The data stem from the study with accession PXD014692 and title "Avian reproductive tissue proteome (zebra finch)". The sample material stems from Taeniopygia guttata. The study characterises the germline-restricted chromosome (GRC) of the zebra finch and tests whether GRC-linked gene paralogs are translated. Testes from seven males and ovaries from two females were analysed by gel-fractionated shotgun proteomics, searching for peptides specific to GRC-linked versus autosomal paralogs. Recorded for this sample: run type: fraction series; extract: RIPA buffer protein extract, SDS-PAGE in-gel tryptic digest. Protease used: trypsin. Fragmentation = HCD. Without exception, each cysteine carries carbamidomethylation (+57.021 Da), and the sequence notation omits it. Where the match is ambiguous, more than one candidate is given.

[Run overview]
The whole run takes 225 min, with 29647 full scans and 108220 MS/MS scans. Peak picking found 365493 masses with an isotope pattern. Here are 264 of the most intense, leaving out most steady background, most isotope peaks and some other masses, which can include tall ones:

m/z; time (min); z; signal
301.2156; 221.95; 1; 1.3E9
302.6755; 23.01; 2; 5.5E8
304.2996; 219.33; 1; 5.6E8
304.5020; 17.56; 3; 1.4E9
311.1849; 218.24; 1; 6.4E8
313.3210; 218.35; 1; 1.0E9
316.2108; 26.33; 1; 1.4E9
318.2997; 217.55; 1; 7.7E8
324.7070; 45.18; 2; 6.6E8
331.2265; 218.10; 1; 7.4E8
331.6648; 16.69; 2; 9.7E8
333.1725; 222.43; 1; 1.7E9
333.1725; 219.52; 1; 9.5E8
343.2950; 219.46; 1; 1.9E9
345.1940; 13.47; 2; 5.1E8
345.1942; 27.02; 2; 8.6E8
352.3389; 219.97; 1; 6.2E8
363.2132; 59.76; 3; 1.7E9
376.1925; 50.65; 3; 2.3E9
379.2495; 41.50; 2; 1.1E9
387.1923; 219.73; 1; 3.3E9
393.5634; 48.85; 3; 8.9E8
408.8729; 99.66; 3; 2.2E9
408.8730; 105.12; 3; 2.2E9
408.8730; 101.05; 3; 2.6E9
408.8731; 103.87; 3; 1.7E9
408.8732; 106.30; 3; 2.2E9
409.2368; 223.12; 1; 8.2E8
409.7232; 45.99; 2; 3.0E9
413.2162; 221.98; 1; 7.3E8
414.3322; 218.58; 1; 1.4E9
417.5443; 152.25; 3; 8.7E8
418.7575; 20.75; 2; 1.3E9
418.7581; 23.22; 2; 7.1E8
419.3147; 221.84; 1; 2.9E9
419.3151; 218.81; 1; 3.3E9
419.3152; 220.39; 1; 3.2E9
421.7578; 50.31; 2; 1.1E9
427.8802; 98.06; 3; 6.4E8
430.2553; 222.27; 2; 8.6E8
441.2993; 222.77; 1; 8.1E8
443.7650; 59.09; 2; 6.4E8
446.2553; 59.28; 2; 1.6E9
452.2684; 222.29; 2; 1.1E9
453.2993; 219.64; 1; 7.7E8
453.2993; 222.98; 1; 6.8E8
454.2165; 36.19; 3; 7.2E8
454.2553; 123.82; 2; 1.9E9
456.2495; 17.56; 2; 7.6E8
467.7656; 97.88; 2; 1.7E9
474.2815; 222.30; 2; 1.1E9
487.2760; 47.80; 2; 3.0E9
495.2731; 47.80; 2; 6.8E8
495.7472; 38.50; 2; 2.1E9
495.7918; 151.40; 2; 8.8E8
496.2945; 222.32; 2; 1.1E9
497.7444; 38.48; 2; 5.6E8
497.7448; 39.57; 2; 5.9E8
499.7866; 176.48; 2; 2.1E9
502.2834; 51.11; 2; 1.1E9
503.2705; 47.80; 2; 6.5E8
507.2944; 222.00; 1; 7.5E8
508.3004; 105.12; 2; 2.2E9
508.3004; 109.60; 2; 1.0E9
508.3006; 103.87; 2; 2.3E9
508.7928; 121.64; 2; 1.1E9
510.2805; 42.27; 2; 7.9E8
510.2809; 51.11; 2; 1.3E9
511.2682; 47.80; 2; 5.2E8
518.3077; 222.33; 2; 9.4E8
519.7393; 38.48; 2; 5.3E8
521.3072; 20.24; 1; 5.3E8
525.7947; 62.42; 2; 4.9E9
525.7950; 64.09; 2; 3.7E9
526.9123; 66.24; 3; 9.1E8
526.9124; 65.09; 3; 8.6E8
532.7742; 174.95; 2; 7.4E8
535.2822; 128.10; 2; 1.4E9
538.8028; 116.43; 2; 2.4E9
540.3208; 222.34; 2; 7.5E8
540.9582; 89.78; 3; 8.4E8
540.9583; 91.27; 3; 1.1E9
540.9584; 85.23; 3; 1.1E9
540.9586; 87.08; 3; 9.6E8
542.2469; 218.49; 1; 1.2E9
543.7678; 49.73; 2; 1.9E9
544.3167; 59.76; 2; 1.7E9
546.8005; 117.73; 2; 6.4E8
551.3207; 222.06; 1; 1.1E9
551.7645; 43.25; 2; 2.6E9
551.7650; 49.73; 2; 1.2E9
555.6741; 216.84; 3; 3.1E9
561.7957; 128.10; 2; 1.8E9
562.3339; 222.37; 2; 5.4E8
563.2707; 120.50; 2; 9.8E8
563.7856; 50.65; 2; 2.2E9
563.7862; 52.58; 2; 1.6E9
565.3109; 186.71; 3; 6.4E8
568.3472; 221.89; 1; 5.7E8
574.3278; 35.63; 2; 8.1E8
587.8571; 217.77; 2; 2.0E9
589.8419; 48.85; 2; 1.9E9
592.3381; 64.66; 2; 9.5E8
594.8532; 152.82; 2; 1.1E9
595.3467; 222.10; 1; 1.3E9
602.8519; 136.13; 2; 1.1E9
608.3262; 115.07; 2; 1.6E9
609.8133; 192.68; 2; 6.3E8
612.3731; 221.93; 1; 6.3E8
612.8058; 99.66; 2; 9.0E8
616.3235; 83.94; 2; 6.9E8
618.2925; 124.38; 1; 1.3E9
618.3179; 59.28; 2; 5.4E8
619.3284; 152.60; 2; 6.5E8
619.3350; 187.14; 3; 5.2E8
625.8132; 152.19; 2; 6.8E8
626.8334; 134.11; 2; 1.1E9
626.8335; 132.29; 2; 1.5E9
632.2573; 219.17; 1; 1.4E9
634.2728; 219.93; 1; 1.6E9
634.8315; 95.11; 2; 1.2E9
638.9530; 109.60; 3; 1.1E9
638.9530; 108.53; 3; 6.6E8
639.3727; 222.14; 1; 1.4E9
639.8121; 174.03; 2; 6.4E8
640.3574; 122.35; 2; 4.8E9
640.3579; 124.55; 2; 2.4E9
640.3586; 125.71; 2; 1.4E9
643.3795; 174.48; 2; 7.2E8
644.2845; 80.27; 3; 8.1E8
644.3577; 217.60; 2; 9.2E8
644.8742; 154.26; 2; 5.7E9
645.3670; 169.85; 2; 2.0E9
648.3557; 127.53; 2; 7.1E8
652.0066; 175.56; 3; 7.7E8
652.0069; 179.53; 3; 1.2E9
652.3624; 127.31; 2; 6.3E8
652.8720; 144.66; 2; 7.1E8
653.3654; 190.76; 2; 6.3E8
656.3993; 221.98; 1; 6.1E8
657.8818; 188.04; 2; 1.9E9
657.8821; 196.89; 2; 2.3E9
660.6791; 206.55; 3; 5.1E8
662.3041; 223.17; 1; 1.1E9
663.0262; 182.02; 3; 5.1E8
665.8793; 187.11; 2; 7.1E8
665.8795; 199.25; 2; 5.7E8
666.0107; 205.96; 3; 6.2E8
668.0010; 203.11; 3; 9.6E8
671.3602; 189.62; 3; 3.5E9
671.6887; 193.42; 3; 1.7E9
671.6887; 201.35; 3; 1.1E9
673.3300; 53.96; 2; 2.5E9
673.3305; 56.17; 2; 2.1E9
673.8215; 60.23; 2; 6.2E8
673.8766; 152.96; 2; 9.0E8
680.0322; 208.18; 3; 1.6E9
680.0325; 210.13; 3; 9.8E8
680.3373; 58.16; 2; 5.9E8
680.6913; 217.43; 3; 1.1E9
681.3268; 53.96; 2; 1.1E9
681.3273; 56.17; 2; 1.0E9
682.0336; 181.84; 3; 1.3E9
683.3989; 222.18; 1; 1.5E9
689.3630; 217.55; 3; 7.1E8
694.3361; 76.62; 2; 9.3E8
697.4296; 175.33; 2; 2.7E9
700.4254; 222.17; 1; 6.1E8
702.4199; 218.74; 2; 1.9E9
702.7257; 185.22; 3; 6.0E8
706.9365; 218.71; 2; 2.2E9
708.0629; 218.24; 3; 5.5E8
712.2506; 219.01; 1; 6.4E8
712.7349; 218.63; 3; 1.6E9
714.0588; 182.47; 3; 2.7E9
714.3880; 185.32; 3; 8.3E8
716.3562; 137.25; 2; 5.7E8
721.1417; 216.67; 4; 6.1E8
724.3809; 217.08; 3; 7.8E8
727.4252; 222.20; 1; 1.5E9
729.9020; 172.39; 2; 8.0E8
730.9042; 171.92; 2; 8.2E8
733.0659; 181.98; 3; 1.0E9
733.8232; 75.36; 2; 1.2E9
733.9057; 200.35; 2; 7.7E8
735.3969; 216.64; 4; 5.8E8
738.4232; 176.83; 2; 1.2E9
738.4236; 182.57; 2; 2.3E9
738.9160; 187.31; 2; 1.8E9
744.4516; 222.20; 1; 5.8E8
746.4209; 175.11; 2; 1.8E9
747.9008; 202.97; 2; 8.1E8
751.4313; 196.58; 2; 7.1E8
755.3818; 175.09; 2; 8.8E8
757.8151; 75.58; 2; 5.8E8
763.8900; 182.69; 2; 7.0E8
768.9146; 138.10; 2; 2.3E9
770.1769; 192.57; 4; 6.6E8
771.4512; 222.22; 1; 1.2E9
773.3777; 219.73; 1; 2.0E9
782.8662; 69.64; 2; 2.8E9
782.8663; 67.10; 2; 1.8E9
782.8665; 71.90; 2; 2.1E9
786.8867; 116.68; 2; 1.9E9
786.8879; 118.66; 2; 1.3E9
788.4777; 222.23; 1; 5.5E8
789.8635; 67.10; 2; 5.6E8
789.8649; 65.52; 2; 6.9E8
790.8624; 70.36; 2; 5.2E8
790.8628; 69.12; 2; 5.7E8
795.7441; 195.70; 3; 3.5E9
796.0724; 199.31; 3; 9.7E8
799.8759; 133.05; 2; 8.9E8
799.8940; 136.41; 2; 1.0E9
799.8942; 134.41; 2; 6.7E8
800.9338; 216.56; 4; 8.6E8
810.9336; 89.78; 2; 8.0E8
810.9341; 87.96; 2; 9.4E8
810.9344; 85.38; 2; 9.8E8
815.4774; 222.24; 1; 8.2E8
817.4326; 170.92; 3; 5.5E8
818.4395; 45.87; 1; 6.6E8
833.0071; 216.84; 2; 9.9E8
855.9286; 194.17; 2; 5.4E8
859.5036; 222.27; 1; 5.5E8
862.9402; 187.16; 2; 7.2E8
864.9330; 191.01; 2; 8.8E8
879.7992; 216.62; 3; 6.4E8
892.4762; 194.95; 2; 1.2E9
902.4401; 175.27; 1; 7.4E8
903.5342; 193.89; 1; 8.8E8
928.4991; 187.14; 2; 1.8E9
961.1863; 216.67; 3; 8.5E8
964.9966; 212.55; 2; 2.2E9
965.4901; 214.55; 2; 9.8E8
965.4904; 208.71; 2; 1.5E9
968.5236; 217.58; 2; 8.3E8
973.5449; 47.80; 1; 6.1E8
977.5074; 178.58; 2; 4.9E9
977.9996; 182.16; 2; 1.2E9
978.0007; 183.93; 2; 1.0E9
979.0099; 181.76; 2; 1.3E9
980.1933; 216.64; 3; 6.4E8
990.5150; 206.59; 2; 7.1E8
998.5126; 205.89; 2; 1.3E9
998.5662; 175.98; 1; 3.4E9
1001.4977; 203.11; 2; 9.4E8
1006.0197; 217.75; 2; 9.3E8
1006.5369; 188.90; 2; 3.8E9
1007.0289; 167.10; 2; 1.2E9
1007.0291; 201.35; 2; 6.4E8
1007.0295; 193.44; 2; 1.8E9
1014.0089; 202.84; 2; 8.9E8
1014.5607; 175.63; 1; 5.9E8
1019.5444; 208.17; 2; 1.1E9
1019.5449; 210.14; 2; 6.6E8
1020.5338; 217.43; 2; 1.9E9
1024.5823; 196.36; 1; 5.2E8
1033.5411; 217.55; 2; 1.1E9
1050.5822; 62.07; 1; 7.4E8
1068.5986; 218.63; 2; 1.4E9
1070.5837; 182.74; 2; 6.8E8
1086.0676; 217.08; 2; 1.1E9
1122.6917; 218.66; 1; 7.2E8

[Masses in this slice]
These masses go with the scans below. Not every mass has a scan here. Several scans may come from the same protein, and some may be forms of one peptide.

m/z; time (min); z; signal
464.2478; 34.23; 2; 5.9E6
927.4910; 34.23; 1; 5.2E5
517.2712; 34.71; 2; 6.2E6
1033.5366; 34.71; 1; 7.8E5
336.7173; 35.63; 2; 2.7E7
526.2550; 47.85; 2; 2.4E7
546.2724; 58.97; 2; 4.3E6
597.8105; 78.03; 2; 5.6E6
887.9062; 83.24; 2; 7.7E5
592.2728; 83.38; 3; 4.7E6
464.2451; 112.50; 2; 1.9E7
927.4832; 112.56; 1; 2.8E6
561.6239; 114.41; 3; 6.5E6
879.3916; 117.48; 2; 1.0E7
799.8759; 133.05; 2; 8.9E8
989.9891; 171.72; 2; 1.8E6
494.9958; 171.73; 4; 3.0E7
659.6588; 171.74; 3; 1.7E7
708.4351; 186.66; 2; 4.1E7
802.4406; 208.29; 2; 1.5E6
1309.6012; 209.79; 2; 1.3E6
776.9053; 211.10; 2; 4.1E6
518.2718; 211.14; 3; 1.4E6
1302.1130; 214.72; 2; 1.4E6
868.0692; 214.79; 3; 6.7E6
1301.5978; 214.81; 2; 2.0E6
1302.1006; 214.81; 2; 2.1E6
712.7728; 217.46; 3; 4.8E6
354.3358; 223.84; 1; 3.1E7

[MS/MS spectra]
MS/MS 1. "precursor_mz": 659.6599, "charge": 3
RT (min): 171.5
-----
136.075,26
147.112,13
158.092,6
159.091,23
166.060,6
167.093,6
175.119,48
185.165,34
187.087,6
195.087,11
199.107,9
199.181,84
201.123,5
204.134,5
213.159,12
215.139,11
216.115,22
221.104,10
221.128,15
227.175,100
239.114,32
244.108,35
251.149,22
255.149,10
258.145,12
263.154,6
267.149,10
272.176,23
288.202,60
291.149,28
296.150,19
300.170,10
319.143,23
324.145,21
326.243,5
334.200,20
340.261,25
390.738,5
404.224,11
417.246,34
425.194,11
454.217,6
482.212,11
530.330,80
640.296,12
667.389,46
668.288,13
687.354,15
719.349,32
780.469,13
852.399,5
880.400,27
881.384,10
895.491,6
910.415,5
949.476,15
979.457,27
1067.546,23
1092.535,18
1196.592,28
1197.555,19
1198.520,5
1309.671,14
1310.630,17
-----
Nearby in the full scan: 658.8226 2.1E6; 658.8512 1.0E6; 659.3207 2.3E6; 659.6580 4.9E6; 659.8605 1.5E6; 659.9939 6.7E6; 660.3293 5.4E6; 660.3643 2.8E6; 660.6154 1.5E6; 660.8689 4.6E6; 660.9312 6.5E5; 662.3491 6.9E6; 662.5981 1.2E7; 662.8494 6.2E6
What it could be: {"GWTHWLEGDDLHLELR": "secure"}
Identified fragments: 530.330 (y4), 288.202 (y2), 175.119 (y1), 667.389 (y5), 244.108 (b2), 417.246 (y3), 1196.592 (y10), 1067.546 (y9), 159.091 (W immonium), 216.115 (a2), 334.200 (y5++), 1309.671 (y11), 780.469 (y6), 668.288 (b5), 640.296 (a5), 425.194 (internal WTH), 482.212 (b4), 454.217 (a4), 158.092 (y1-NH3), 895.491 (y7), 910.415 (b7), 390.738 (y6++)

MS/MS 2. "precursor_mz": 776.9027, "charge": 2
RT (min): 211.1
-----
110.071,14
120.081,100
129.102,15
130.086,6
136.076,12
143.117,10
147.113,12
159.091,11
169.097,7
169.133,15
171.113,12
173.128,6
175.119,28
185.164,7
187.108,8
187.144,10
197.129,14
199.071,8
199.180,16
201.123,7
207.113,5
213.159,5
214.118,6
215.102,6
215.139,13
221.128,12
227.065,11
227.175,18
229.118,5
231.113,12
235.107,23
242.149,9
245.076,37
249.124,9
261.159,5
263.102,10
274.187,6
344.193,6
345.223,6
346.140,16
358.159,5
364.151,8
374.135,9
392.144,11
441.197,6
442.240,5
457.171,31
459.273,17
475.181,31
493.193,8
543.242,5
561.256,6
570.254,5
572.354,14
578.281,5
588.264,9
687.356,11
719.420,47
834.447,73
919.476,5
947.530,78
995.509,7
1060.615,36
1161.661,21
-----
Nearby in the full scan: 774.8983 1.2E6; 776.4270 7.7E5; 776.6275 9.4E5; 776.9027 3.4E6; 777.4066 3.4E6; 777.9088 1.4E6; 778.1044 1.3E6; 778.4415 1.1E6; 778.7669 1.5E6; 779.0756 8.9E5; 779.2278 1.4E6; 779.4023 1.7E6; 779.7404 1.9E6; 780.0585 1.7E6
What it could be: {"EDFTLLDFINAVR": "secure"}
Identified fragments: 120.081 (F immonium), 947.530 (y8), 834.447 (y7), 719.420 (y6), 245.076 (b2), 1060.615 (y9), 475.181 (b4-H2O), 175.119 (y1), 235.107 (internal DF-CO), 1161.661 (y10), 227.175 (internal LL), 199.180 (internal LL-CO), 572.354 (y5), 197.129 (internal TL-H2O), 215.139 (internal TL), 231.113 (internal FT-H2O), 171.113 (internal AV), 221.128 (internal FT-CO), 392.144 (b3), 227.065 (b2-H2O), 263.102 (internal DF), 187.144 (internal TL-CO), 143.117 (internal AV-CO), 374.135 (b3-H2O), 249.124 (internal FT), 588.264 (b5-H2O), 364.151 (a3), 493.193 (b4), 201.123 (internal LD-CO), 274.187 (y2), 345.223 (y3), 261.159 (internal FI), 442.240 (y4-NH3), 229.118 (internal LD)

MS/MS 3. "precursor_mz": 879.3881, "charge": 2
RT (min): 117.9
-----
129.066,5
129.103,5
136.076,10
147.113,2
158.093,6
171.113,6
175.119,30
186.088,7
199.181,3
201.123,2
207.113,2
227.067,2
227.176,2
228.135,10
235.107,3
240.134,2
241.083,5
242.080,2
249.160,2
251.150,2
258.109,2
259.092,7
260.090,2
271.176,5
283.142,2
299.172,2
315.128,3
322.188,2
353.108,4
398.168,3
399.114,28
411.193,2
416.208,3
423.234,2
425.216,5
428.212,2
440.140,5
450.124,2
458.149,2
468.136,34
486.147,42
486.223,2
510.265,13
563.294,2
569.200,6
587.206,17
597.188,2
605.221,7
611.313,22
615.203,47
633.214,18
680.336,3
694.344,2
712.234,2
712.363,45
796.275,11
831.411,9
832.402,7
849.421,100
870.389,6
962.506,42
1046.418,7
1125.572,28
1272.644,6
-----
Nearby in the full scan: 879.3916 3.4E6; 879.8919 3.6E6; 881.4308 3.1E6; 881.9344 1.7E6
What it could be: {"[Gln->pyro-Glu]-QDGDSFYIHTTSTFR": "secure"}
Identified fragments: 849.421 (y7), 615.203 (b6-H2O), 712.363 (y6), 962.506 (y8), 486.147 (b5), 468.136 (b5-H2O), 175.119 (y1), 1125.572 (y9), 399.114 (b4), 611.313 (y5), 633.214 (b6), 510.265 (y4), 796.275 (b7), 136.076 (Y immonium), 831.411 (y7-H2O), 1046.418 (b9), 832.402 (y7-NH3), 605.221 (a6), 1272.644 (y10), 870.389 (parent-H2O++), 158.093 (y1-NH3), 425.216 (y7++), 235.107 (internal SF), 680.336 (y11++), 398.168 (internal SFY), 416.208 (y7-H2O++), 207.113 (internal SF-CO), 423.234 (y3), 227.067 (b2), 251.150 (internal IH), 694.344 (y6-H2O), 322.188 (y2), 458.149 (a5), 563.294 (y9++), 260.090 (internal GDS), 242.080 (internal GDS-H2O)

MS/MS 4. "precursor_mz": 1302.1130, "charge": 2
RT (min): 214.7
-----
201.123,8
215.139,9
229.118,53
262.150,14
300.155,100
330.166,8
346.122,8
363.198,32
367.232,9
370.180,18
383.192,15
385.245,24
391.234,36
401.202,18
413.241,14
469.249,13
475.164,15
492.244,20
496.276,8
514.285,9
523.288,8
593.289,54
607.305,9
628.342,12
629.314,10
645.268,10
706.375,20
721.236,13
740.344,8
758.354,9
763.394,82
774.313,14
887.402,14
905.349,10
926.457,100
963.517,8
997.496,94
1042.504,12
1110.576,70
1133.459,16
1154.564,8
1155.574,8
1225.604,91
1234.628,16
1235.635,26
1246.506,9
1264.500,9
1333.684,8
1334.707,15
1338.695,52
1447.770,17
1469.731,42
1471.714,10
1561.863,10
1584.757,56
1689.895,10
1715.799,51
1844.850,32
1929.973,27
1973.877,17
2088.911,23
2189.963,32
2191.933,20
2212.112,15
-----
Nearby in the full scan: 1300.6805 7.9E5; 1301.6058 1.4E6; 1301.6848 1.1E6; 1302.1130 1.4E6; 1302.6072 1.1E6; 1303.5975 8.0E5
What it could be: {"LDAITDEEMDMLDLAYGLTETSR with an M+1 precursor": "probable"}
Identified fragments: 300.155 (b3), 926.457 (y8), 997.496 (y9), 1225.604 (y11), 763.394 (y7), 1110.576 (y10), 1584.757 (y14), 593.289 (y5), 229.118 (b2), 1338.695 (y12), 1715.799 (y15), 1469.731 (y13), 2189.963 (y19), 1844.850 (y16), 363.198 (y3), 385.245 (a4), 2088.911 (y18), 492.244 (y4), 706.375 (y6), 401.202 (internal DAIT), 1973.877 (y17), 1133.459 (b10), 475.164 (internal TDEE), 413.241 (b4), 262.150 (y2), 887.402 (b8), 629.314 (b6), 514.285 (b5), 758.354 (b7), 215.139 (internal IT), 1246.506 (b11-H2O), 1264.500 (b11), 330.166 (internal ITD), 201.123 (a2), 496.276 (b5-H2O), 740.344 (b7-H2O), 346.122 (internal TDE)

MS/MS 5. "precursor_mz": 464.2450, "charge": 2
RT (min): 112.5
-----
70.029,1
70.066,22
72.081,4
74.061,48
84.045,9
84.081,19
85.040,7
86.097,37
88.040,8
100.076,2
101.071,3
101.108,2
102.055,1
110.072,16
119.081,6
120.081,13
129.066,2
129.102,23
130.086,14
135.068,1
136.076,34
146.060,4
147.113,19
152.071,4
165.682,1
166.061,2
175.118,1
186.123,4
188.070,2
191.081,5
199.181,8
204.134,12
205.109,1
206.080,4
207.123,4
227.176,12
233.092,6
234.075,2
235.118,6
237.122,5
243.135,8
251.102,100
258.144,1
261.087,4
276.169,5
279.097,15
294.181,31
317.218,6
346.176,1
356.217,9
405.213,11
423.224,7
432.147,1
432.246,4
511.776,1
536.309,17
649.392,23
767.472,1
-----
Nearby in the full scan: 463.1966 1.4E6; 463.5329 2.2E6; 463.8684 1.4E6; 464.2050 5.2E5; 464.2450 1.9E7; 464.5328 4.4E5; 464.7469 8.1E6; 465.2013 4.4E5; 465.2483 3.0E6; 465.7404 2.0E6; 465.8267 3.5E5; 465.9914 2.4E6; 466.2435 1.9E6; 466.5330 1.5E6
What it could be: {"DYLLEFK": "probable"}
Identified fragments: 251.102 (a2), 86.097 (L/I immonium), 136.076 (Y immonium), 294.181 (y2), 649.392 (y5), 129.102 (y1-H2O), 84.081 (K-NH3 immonium), 147.113 (y1), 536.309 (y4), 279.097 (b2), 130.086 (y1-NH3), 120.081 (F immonium), 227.176 (internal LL), 405.213 (y3-H2O), 84.045 (E-H2O immonium), 356.217 (internal LLE), 243.135 (internal LE), 88.040 (a1), 199.181 (internal LL-CO), 423.224 (y3), 276.169 (y2-H2O), 261.087 (b2-H2O), 101.108 (K immonium), 102.055 (E immonium)

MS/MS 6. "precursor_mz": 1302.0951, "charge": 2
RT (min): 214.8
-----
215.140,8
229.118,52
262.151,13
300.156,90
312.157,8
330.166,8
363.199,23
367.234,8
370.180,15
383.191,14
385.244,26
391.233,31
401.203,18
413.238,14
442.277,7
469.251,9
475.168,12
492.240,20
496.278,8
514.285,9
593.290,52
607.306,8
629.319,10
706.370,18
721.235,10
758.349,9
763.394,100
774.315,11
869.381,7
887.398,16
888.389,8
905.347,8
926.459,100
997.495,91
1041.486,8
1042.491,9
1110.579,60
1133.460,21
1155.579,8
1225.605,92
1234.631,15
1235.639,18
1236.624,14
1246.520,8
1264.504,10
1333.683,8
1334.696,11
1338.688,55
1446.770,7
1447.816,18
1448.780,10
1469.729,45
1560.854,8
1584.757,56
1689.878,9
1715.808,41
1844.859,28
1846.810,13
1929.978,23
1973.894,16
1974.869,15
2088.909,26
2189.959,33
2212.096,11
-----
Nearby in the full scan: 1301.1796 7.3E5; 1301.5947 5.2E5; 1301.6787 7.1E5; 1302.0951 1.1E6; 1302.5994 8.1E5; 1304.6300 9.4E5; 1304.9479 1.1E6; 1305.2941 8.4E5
What it could be: {"LDAITDEEMDMLDLAYGLTETSR with an M+1 precursor": "secure"}
Identified fragments: 763.394 (y7), 926.459 (y8), 1225.605 (y11), 997.495 (y9), 300.156 (b3), 1110.579 (y10), 1584.757 (y14), 1338.688 (y12), 229.118 (b2), 593.290 (y5), 1469.729 (y13), 1715.808 (y15), 2189.959 (y19), 1844.859 (y16), 385.244 (a4), 2088.909 (y18), 363.199 (y3), 1133.460 (b10), 492.240 (y4), 706.370 (y6), 401.203 (internal DAIT), 887.398 (b8), 1973.894 (y17), 413.238 (b4), 262.151 (y2), 475.168 (internal TDEE), 1264.504 (b11), 629.319 (b6), 758.349 (b7), 514.285 (b5), 312.157 (internal ITD-H2O), 215.140 (internal IT), 330.166 (internal ITD), 496.278 (b5-H2O), 869.381 (b8-H2O)

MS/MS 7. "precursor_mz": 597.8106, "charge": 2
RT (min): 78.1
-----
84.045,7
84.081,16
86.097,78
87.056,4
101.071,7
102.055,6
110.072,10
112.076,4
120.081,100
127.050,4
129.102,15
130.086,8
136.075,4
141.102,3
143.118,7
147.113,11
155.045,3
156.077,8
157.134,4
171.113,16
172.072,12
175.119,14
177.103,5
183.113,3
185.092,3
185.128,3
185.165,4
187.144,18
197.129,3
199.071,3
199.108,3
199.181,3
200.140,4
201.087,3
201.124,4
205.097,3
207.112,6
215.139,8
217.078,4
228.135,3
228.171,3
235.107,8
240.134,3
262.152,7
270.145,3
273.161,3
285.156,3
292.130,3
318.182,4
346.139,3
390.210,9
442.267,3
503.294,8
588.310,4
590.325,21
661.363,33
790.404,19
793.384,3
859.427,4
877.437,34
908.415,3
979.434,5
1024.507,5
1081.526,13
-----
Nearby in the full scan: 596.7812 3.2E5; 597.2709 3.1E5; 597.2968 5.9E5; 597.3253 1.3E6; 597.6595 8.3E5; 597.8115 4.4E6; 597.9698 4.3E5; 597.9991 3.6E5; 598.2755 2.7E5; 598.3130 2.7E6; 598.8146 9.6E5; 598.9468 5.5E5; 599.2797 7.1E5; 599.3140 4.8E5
What it could be: {"LGFSEASLQSR": "secure"}
Identified fragments: 120.081 (F immonium), 86.097 (L/I immonium), 877.437 (y8), 661.363 (y6), 590.325 (y5), 790.404 (y7), 171.113 (b2), 175.119 (y1), 1081.526 (y10), 390.210 (y3), 235.107 (internal FS), 503.294 (y4), 262.152 (y2), 101.071 (Q immonium), 84.045 (E-H2O immonium), 143.118 (a2), 102.055 (E immonium), 207.112 (internal FS-CO), 1024.507 (y9), 177.103 (internal GF-CO), 201.124 (internal SL), 859.427 (y8-H2O), 318.182 (b3), 292.130 (internal GFS), 205.097 (internal GF), 201.087 (internal EA), 183.113 (internal SL-H2O)

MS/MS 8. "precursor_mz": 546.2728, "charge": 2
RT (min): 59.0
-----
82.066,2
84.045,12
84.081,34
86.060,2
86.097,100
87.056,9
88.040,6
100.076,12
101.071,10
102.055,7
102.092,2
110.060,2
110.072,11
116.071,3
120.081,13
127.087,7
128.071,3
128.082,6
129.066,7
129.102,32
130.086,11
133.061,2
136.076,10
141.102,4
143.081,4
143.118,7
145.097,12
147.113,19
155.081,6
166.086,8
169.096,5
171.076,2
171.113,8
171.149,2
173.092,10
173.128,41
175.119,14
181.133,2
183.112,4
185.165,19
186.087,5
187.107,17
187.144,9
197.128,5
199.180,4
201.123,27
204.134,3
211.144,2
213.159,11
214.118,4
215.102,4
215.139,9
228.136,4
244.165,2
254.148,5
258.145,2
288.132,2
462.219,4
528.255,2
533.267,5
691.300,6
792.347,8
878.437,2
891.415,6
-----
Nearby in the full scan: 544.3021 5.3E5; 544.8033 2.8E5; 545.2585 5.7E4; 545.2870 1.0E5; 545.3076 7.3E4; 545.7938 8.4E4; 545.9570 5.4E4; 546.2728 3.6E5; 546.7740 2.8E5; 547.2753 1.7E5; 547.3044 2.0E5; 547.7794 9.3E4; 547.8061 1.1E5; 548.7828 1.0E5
What it could be: {"SLVTWENDK": "secure"}
Identified fragments: 86.097 (L/I immonium), 173.128 (a2), 84.081 (K-NH3 immonium), 129.102 (y1-H2O), 201.123 (b2), 147.113 (y1), 84.045 (E-H2O immonium), 130.086 (y1-NH3), 87.056 (N immonium), 792.347 (y6), 102.055 (E immonium), 891.415 (y7), 88.040 (D immonium), 691.300 (y5), 183.112 (b2-H2O)

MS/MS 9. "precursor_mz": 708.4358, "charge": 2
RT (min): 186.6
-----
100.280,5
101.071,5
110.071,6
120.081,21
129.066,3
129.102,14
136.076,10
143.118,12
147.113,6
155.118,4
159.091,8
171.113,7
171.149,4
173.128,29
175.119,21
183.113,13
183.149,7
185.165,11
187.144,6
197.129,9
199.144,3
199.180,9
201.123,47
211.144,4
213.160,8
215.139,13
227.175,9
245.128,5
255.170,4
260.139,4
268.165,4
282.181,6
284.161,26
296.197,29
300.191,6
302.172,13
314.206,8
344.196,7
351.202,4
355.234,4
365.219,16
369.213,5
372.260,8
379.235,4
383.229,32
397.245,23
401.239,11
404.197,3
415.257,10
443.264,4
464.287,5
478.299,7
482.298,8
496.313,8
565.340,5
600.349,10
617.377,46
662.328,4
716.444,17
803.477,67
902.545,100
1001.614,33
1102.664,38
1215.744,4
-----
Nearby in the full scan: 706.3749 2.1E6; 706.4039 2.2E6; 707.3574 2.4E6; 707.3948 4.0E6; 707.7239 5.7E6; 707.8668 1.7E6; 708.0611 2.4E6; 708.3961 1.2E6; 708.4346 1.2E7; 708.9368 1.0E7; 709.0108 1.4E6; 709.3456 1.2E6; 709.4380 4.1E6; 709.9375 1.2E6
What it could be: {"ISITVVSVPFVVR": "secure"}
Identified fragments: 902.545 (y8), 803.477 (y7), 201.123 (b2), 617.377 (y5), 1102.664 (y10), 1001.614 (y9), 383.229 (internal VSVP), 296.197 (b3-H2O), 173.128 (a2), 284.161 (internal SVP), 397.245 (b4-H2O), 175.119 (y1), 120.081 (F immonium), 716.444 (y6), 302.172 (internal SIT), 215.139 (internal IT), 183.113 (b2-H2O), 401.239 (internal SITV), 415.257 (b4), 600.349 (y5-NH3), 197.129 (internal VP), 496.313 (b5-H2O), 314.206 (b3), 344.196 (internal VPF), 300.191 (internal TVV), 187.144 (internal IT-CO), 282.181 (internal TVV-H2O), 245.128 (internal PF), 171.149 (internal VV-CO), 1215.744 (y11), 443.264 (y8-NH3++), 199.144 (internal VV)

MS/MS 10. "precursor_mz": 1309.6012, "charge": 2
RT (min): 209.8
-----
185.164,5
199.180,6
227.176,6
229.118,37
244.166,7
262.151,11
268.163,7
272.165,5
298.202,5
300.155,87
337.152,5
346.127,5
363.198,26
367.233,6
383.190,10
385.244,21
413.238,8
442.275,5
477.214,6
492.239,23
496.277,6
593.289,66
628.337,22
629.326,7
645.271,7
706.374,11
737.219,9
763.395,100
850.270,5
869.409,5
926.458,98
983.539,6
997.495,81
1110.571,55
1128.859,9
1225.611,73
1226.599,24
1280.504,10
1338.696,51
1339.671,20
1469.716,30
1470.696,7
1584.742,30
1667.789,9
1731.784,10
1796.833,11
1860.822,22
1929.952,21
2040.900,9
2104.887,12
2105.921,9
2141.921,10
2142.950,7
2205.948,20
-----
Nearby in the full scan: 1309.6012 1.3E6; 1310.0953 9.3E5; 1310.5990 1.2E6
What it could be: {"LDAITDEEM[Oxidation]DMLDLAYGLTETSR": "secure"}
Identified fragments: 763.395 (y7), 926.458 (y8), 300.155 (b3), 997.495 (y9), 1225.611 (y11), 593.289 (y5), 1110.571 (y10), 1338.696 (y12), 229.118 (b2), 1469.716 (y13), 1584.742 (y14), 363.198 (y3), 492.239 (y4), 1860.822 (y16), 385.244 (a4), 2205.948 (y19), 2104.887 (y18), 1796.833 (y16-CH4SO), 706.374 (y6), 262.151 (y2), 1280.504 (b11), 1731.784 (y15), 1667.789 (y15-CH4SO), 2040.900 (y18-CH4SO), 413.238 (b4), 496.277 (b5-H2O), 272.165 (a3)

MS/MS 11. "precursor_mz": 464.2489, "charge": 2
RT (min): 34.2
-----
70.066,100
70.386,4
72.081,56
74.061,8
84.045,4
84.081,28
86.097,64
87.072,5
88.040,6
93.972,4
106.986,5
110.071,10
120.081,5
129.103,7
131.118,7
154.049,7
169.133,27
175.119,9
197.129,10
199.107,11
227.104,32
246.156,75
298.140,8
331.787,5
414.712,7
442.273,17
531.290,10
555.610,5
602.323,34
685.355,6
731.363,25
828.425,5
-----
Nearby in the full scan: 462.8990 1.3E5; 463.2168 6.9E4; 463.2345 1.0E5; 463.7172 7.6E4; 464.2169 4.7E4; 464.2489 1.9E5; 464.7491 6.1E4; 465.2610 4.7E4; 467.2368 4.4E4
What it could be: {"VPEAVADAR": "secure"}
Identified fragments: 70.066 (P immonium), 246.156 (y2), 72.081 (V immonium), 602.323 (y6), 227.104 (internal PE), 169.133 (a2), 731.363 (y7), 199.107 (internal PE-CO), 531.290 (y5), 197.129 (b2), 175.119 (y1), 298.140 (internal PEA), 414.712 (y8++), 88.040 (D immonium), 828.425 (y8), 84.045 (E-H2O immonium)

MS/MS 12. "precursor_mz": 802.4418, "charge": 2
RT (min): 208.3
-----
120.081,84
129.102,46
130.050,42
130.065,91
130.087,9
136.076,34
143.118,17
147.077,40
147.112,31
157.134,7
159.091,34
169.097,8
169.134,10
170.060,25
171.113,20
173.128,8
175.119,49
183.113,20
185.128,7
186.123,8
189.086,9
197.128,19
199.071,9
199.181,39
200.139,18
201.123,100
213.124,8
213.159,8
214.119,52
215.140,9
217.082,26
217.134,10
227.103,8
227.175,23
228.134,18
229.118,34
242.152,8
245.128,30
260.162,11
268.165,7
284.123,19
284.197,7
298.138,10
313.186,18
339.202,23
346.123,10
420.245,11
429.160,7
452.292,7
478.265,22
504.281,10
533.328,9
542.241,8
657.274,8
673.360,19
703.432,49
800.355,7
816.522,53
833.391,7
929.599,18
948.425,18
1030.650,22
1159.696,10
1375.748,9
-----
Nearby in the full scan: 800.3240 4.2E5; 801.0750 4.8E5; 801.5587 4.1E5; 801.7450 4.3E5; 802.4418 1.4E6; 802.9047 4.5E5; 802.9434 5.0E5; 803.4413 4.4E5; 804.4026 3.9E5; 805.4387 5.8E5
What it could be: {"DLSEETILGIISSVK": "secure"}
Identified fragments: 201.123 (a2), 816.522 (y8), 703.432 (y7), 129.102 (y1-H2O), 229.118 (b2), 147.112 (y1), 1030.650 (y10), 929.599 (y9), 420.245 (y4), 346.123 (internal SEE), 1159.696 (y11), 298.138 (b3-H2O), 130.087 (y1-NH3), 533.328 (y5), 1375.748 (y13), 657.274 (b6-H2O), 284.197 (internal ILG)

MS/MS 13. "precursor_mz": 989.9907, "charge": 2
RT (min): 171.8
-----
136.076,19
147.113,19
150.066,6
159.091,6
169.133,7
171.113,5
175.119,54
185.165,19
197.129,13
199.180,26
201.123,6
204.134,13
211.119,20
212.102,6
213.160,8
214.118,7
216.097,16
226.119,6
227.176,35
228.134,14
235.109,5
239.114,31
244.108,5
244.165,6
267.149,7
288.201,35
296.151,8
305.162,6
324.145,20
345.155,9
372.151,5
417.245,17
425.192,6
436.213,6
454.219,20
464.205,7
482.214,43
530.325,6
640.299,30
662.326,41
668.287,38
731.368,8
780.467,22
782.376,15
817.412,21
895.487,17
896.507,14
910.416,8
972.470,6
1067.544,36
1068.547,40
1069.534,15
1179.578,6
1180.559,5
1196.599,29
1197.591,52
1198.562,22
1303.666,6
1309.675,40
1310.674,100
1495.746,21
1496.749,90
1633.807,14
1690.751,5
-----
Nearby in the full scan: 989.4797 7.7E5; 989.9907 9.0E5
What it could be: {"GWTHWLEGDDLHLELR with an M+2 precursor": "secure"}
Identified fragments: 1310.674 (y11 isotope), 1496.749 (y12 isotope), 175.119 (y1), 482.214 (b4), 1068.547 (y9 isotope), 1309.675 (y11), 668.287 (b5), 1067.544 (y9), 288.201 (y2), 640.299 (a5), 1196.599 (y10), 780.467 (y6), 1495.746 (y12), 454.219 (a4), 895.487 (y7), 417.245 (y3), 345.155 (b3), 910.416 (b7), 464.205 (b4-H2O), 425.192 (internal WTH), 159.091 (W immonium), 530.325 (y4), 1179.578 (y10-NH3), 244.108 (b2)

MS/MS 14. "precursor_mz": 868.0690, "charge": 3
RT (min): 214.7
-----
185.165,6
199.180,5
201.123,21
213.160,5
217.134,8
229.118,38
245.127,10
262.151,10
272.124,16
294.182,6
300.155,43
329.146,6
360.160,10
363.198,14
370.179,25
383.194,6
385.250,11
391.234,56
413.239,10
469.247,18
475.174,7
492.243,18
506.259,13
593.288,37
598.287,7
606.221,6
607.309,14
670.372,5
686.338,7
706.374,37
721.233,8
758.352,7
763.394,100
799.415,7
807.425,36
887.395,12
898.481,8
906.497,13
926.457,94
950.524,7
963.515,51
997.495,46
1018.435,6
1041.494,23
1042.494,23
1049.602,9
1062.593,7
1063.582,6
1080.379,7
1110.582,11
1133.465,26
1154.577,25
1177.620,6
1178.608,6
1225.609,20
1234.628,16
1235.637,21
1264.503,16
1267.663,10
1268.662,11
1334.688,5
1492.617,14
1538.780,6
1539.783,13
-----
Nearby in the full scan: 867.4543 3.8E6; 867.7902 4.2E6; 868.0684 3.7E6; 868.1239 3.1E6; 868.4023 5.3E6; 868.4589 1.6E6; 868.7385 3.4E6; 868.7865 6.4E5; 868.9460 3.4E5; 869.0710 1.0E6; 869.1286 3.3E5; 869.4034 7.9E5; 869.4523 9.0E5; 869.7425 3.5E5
Relative to scan 10, the neutral mass is about 16.00 Da lighter. The peaks in common include scan 10's y4, y5, y6, y7, y8, y9, y10 and y11. Shifted by that mass: scan 10's b11 to 1264.503.
What it could be: {"LDAITDEEMDMLDLAYGLTETSR": "secure"}
Identified fragments: 763.394 (y7), 926.457 (y8), 997.495 (y9), 300.155 (b3), 229.118 (b2), 706.374 (y6), 593.288 (y5), 1133.465 (b10), 201.123 (a2), 1225.609 (y11), 492.243 (y4), 1264.503 (b11), 363.198 (y3), 1492.617 (b13), 887.395 (b8), 1110.582 (y10), 413.239 (b4), 360.160 (internal DML), 245.127 (y2-NH3), 262.151 (y2), 758.352 (b7), 1018.435 (b9)

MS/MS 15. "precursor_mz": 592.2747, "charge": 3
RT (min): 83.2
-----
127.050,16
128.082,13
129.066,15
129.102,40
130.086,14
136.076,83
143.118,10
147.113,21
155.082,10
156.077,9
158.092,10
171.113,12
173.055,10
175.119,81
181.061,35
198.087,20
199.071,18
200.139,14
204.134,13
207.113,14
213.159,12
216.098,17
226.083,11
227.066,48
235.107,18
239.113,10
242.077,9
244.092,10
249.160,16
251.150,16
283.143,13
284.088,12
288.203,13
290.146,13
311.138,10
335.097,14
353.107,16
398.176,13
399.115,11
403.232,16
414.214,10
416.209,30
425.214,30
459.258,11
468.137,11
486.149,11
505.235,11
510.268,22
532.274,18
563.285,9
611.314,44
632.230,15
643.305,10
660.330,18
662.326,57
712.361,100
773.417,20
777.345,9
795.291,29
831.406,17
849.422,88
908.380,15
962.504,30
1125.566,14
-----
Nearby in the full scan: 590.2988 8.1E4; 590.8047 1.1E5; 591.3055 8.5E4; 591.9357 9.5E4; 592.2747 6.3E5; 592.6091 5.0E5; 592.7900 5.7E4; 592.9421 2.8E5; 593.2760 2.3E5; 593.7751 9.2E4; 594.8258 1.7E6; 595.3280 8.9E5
Compared with scan 3, this peptide measures about 17.04 Da heavier. Recurring here: that scan's y4, y5, y6, y7, y7++, y8, y9 and y9++.
What it could be: {"QDGDSFYIHTTSTFR": "secure"}
Identified fragments: 712.361 (y6), 849.422 (y7), 136.076 (Y immonium), 175.119 (y1), 227.066 (b2-NH3), 611.314 (y5), 416.209 (y7-H2O++), 962.504 (y8), 425.214 (y7++), 795.291 (b7-H2O), 510.268 (y4), 235.107 (internal SF), 216.098 (a2), 831.406 (y7-H2O), 251.150 (internal IH), 632.230 (b6-H2O), 908.380 (b8-H2O), 1125.566 (y9), 207.113 (internal SF-CO), 283.143 (internal FY-CO), 284.088 (b3-NH3), 399.115 (b4-NH3), 486.149 (b5-NH3), 226.083 (b2-H2O), 158.092 (y1-NH3), 311.138 (internal FY), 244.092 (b2), 239.113 (internal HT), 414.214 (internal YIH), 173.055 (internal DG), 563.285 (y9++)

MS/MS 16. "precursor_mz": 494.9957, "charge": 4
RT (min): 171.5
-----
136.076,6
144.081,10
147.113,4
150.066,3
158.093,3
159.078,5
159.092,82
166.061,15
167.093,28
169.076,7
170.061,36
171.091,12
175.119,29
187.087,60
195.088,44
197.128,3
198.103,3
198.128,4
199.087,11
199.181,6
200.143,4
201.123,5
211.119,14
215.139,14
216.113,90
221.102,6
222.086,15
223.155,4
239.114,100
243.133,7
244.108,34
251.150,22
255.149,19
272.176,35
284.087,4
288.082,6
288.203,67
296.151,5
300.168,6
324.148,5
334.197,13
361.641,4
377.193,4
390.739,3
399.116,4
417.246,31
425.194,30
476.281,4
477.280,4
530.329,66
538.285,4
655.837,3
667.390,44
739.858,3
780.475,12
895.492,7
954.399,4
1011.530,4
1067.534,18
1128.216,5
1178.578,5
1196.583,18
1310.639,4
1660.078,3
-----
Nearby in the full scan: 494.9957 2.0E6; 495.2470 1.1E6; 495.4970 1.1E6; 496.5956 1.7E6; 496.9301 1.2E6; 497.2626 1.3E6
Same neutral mass as scan 1, at another charge and at about the same time. Shared peaks include that scan's y4, y5, y5++, y6, y6++, y7, y9 and y10.
What it could be: {"GWTHWLEGDDLHLELR": "secure"}
Identified fragments: 239.114 (internal TH), 216.113 (a2), 159.092 (W immonium), 288.203 (y2), 530.329 (y4), 667.390 (y5), 272.176 (internal WL-CO), 244.108 (b2), 417.246 (y3), 425.194 (internal WTH), 175.119 (y1), 251.150 (internal LH), 1196.583 (y10), 1067.534 (y9), 211.119 (internal TH-CO), 215.139 (internal LE-CO), 334.197 (y5++), 780.475 (y6), 243.133 (internal LE), 895.492 (y7), 300.168 (internal WL), 288.082 (internal GDD), 221.102 (internal TH-H2O), 1178.578 (y10-H2O), 324.148 (internal HW), 296.151 (internal HW-CO), 223.155 (internal LH-CO), 390.739 (y6++), 739.858 (y12-NH3++), 158.093 (y1-NH3)

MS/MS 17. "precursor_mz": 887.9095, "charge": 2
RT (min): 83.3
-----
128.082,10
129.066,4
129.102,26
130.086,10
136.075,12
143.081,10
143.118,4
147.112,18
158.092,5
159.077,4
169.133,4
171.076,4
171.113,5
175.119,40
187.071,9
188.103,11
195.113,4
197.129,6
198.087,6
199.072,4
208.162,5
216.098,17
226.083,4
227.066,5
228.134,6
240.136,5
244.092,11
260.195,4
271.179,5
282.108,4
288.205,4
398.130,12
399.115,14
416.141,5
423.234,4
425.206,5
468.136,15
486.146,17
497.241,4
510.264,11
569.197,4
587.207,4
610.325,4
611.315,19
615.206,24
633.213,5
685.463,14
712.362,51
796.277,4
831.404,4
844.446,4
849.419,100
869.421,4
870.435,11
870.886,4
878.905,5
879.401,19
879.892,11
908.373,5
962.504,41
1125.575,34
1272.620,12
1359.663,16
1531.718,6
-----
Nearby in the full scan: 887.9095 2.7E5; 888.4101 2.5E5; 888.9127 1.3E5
The same neutral mass as scan 15, at another charge and at about the same time. Shared peaks include that scan's b2, y1, y4, y5, y6, y7, y8 and y9.
What it could be: {"QDGDSFYIHTTSTFR": "secure"}
Identified fragments: 849.419 (y7), 712.362 (y6), 962.504 (y8), 175.119 (y1), 1125.575 (y9), 611.315 (y5), 216.098 (a2), 486.146 (b5-NH3), 1359.663 (y11), 399.115 (b4-NH3), 398.130 (b4-H2O), 136.075 (Y immonium), 510.264 (y4), 244.092 (b2), 1531.718 (y13), 633.213 (b6-NH3), 878.905 (parent-H2O++), 908.373 (b8-H2O), 416.141 (b4), 158.092 (y1-NH3), 227.066 (b2-NH3), 796.277 (b7-NH3), 423.234 (y3), 831.404 (y7-H2O), 226.083 (b2-H2O)

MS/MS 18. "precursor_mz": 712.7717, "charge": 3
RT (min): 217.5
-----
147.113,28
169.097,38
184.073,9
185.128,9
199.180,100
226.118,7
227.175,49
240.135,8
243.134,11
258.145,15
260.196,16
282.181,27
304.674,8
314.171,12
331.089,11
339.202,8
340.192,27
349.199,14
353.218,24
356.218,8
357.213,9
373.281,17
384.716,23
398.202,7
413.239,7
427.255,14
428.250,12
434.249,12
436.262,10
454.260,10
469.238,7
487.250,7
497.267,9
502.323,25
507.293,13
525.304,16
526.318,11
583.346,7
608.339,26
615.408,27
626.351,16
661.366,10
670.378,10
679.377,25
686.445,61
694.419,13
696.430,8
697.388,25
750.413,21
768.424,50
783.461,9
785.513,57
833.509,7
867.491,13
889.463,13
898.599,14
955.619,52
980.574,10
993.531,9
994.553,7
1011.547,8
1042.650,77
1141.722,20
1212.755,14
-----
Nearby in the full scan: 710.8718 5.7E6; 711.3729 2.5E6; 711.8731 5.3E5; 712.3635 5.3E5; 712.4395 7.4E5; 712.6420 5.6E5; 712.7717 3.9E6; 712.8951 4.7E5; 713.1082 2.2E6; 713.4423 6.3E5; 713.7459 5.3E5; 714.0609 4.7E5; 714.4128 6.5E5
What it could be: {"IIPAIATATAAVSGLVALELIK with an M+1 precursor": "secure"}
Identified fragments: 199.180 (a2), 1042.650 (y10), 686.445 (y6), 785.513 (y7), 955.619 (y9), 227.175 (b2), 169.097 (internal PA), 147.113 (y1), 615.408 (y5), 282.181 (internal IPA), 502.323 (y4), 353.218 (internal PAIA), 1141.722 (y11), 373.281 (y3), 260.196 (y2), 525.304 (internal PAIATA), 258.145 (internal AVS), 898.599 (y8), 427.255 (internal ALEL), 1212.755 (y12), 314.171 (internal ALE), 243.134 (internal LE), 185.128 (internal AI), 357.213 (internal AIAT), 240.135 (internal AVS-H2O), 356.218 (internal LEL), 413.239 (internal VALE)

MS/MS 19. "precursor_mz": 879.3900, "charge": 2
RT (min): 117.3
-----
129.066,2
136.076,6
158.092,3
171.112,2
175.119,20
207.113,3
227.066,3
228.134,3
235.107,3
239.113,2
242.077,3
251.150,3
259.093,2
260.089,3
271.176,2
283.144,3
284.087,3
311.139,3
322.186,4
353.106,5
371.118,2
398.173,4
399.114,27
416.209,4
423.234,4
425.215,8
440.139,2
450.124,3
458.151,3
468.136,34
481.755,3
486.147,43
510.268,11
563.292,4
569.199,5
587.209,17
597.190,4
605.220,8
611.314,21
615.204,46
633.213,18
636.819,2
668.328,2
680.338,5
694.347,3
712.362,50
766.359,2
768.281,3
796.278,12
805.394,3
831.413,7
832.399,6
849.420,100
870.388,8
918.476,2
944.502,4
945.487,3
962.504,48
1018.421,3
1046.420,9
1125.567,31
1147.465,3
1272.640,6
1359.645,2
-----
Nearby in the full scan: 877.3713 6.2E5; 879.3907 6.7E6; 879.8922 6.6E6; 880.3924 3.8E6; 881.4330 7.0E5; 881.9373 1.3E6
The same precursor as scan 3. Shared peaks include that scan's y6, y7, y7++, y8, y9, y9++, y10 and y11++.
What it could be: {"[Gln->pyro-Glu]-QDGDSFYIHTTSTFR": "secure"}
Identified fragments: 849.420 (y7), 712.362 (y6), 962.504 (y8), 615.204 (b6-H2O), 486.147 (b5), 468.136 (b5-H2O), 1125.567 (y9), 399.114 (b4), 611.314 (y5), 175.119 (y1), 633.213 (b6), 796.278 (b7), 510.268 (y4), 1046.420 (b9), 605.220 (a6), 425.215 (y7++), 870.388 (parent-H2O++), 831.413 (y7-H2O), 832.399 (y7-NH3), 1272.640 (y10), 136.076 (Y immonium), 680.338 (y11++), 322.186 (y2), 416.209 (y7-H2O++), 563.292 (y9++), 423.234 (y3), 398.173 (internal SFY), 944.502 (y8-H2O), 207.113 (internal SF-CO), 235.107 (internal SF), 284.087 (b3), 1147.465 (b10), 311.139 (internal FY), 283.144 (internal FY-CO), 1018.421 (a9), 227.066 (b2), 945.487 (y8-NH3), 251.150 (internal IH), 260.089 (internal GDS), 242.077 (internal GDS-H2O), 694.347 (y6-H2O), 158.092 (y1-NH3), 481.755 (y8++), 458.151 (a5), 768.281 (a7), 636.819 (y10++), 239.113 (internal HT), 371.118 (a4), 766.359 (y13++)

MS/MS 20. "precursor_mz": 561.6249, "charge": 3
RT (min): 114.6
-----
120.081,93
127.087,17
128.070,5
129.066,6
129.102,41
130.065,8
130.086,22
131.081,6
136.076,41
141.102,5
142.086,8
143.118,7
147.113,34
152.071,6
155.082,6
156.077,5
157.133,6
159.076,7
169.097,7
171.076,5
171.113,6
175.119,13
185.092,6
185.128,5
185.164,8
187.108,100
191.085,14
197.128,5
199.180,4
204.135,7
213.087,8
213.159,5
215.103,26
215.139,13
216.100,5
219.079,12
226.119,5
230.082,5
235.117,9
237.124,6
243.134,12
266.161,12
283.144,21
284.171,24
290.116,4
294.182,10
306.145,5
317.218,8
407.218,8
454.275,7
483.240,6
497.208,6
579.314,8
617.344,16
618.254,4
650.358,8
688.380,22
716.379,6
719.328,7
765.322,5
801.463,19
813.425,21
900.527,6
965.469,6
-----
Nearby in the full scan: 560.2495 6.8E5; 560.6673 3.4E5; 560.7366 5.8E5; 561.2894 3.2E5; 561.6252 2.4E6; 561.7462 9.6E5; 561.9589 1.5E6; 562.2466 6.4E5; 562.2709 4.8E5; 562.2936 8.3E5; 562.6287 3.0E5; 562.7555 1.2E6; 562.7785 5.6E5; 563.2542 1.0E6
What it could be: {"M[Oxidation]AAGTSTFVLAYAVHK": "secure"}
Identified fragments: 120.081 (F immonium), 136.076 (Y immonium), 129.102 (y1-H2O), 147.113 (y1), 284.171 (y2), 130.086 (y1-NH3), 688.380 (y6), 801.463 (y7), 617.344 (y5), 191.085 (a2), 266.161 (y2-H2O), 219.079 (b2), 454.275 (y4), 155.082 (b2-CH4SO), 900.527 (y8), 306.145 (internal AYA), 226.119 (b3-CH4SO), 765.322 (b8-H2O), 618.254 (b7-H2O), 290.116 (b3)

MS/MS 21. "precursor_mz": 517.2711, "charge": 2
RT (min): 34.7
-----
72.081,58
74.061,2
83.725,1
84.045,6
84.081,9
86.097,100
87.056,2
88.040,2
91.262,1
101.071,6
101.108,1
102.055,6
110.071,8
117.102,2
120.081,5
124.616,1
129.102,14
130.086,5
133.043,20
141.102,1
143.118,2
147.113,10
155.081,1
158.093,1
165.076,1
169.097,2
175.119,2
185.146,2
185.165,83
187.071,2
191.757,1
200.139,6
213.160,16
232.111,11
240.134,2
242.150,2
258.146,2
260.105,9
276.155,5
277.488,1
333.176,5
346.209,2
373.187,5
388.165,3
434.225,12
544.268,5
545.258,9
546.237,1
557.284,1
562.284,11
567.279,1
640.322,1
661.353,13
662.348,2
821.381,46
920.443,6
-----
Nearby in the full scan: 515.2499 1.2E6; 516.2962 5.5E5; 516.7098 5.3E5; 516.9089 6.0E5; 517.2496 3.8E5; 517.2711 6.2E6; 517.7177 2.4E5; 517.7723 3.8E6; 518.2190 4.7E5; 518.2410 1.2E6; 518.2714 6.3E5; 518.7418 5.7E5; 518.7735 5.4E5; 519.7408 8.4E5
What it could be: {"LVCVQTGEK": "secure"}
Identified fragments: 86.097 (L/I immonium), 185.165 (a2), 72.081 (V immonium), 821.381 (y7), 133.043 (C(cam) immonium), 213.160 (b2), 129.102 (y1-H2O), 661.353 (y6), 434.225 (y4), 562.284 (y5), 232.111 (internal VC-CO), 147.113 (y1), 260.105 (internal VC), 84.081 (K-NH3 immonium), 545.258 (y5-NH3), 101.071 (Q immonium), 102.055 (E immonium), 920.443 (y8), 84.045 (E-H2O immonium), 544.268 (y5-H2O), 333.176 (y3), 373.187 (b3), 276.155 (y2), 130.086 (y1-NH3), 388.165 (internal CVQ), 258.146 (y2-H2O), 74.061 (T immonium), 187.071 (internal GE), 101.108 (K immonium)

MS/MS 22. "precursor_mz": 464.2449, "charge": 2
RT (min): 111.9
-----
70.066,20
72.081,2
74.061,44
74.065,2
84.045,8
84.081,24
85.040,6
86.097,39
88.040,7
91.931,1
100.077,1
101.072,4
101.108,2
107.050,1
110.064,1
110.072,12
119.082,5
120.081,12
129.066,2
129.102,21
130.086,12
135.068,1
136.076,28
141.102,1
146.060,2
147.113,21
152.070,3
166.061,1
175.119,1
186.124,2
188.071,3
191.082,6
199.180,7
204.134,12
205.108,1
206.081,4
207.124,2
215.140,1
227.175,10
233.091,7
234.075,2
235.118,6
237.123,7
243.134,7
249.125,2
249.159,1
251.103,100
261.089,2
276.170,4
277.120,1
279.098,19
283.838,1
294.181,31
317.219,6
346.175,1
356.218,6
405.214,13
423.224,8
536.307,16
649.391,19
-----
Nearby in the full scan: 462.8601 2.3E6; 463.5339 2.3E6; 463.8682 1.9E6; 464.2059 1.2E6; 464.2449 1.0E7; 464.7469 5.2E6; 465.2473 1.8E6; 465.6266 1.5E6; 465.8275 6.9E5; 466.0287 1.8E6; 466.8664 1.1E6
Same precursor as scan 5. Recurring here: that scan's b2, y1, y2, y3, y4 and y5.
What it could be: {"DYLLEFK": "probable"}
Identified fragments: 251.103 (a2), 86.097 (L/I immonium), 294.181 (y2), 136.076 (Y immonium), 84.081 (K-NH3 immonium), 147.113 (y1), 129.102 (y1-H2O), 649.391 (y5), 279.098 (b2), 536.307 (y4), 405.214 (y3-H2O), 120.081 (F immonium), 130.086 (y1-NH3), 227.175 (internal LL), 423.224 (y3), 84.045 (E-H2O immonium), 88.040 (a1), 199.180 (internal LL-CO), 243.134 (internal LE), 356.218 (internal LLE), 276.170 (y2-H2O), 261.089 (b2-H2O), 249.125 (internal EF-CO), 101.108 (K immonium), 215.140 (internal LE-CO), 277.120 (internal EF)

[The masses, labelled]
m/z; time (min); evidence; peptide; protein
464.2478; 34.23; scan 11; VPEAVADAR; Adrenal ferredoxin (H0ZLY5)
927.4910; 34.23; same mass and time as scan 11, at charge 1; VPEAVADAR; Adrenal ferredoxin (H0ZLY5)
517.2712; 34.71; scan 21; LVCVQTGEK; RBP7
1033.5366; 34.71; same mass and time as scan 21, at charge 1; LVCVQTGEK; RBP7
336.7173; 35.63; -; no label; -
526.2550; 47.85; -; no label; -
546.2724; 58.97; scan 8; SLVTWENDK; RBP7
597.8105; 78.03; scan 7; LGFSEASLQSR; FAM210B
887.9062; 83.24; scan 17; QDGDSFYIHTTSTFR; RBP7
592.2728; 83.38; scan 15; QDGDSFYIHTTSTFR; RBP7
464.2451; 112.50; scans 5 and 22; DYLLEFK; RBP7
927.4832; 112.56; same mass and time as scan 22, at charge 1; DYLLEFK; RBP7
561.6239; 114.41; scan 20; M[Oxidation]AAGTSTFVLAYAVHK; FAM210B
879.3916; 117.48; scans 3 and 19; [Gln->pyro-Glu]-QDGDSFYIHTTSTFR; RBP7
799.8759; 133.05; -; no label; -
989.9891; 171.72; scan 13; GWTHWLEGDDLHLELR with an M+2 precursor; RBP7
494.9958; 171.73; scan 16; GWTHWLEGDDLHLELR; RBP7
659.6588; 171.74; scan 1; GWTHWLEGDDLHLELR; RBP7
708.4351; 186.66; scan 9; ISITVVSVPFVVR; FAM210B
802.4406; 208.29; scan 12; DLSEETILGIISSVK; UBA6
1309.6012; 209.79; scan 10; LDAITDEEM[Oxidation]DMLDLAYGLTETSR; Adrenal ferredoxin (H0ZLY5)
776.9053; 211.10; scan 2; EDFTLLDFINAVR; UBA6
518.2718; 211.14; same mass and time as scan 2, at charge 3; EDFTLLDFINAVR; UBA6
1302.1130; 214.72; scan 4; LDAITDEEMDMLDLAYGLTETSR with an M+1 precursor; Adrenal ferredoxin (H0ZLY5)
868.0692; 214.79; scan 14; LDAITDEEMDMLDLAYGLTETSR; Adrenal ferredoxin (H0ZLY5)
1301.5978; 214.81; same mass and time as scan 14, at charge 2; LDAITDEEMDMLDLAYGLTETSR; Adrenal ferredoxin (H0ZLY5)
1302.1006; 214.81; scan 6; LDAITDEEMDMLDLAYGLTETSR with an M+1 precursor; Adrenal ferredoxin (H0ZLY5)
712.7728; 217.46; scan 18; IIPAIATATAAVSGLVALELIK with an M+1 precursor; UBA6
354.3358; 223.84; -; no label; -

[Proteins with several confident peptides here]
- Scans 1, 3, 5, 8, 13, 15, 16, 17, 19, 21 and 22: 5 peptides of Retinol binding protein 7 (RBP7, A0A674H0P5). These scans cover residues 45-66, 85-102 and 106-121 of its 134 residues.
- Scans 2, 12 and 18: 3 peptides of Ubiquitin-like modifier-activating enzyme 6 (UBA6, A0A674GJ57). These scans cover residues 746-760, 859-880 and 933-945 of its 1021 residues.
- Scans 4, 6, 10, 11 and 14: 2 peptides of Adrenal ferredoxin (H0ZLY5). These scans cover residues 112-134 and 152-160 of its 169 residues.
- Scans 7, 9 and 20: 3 peptides of Family with sequence similarity 210 member B (FAM210B, A0A674GWB5). These scans cover residues 129-155 and 162-174 of its 189 residues.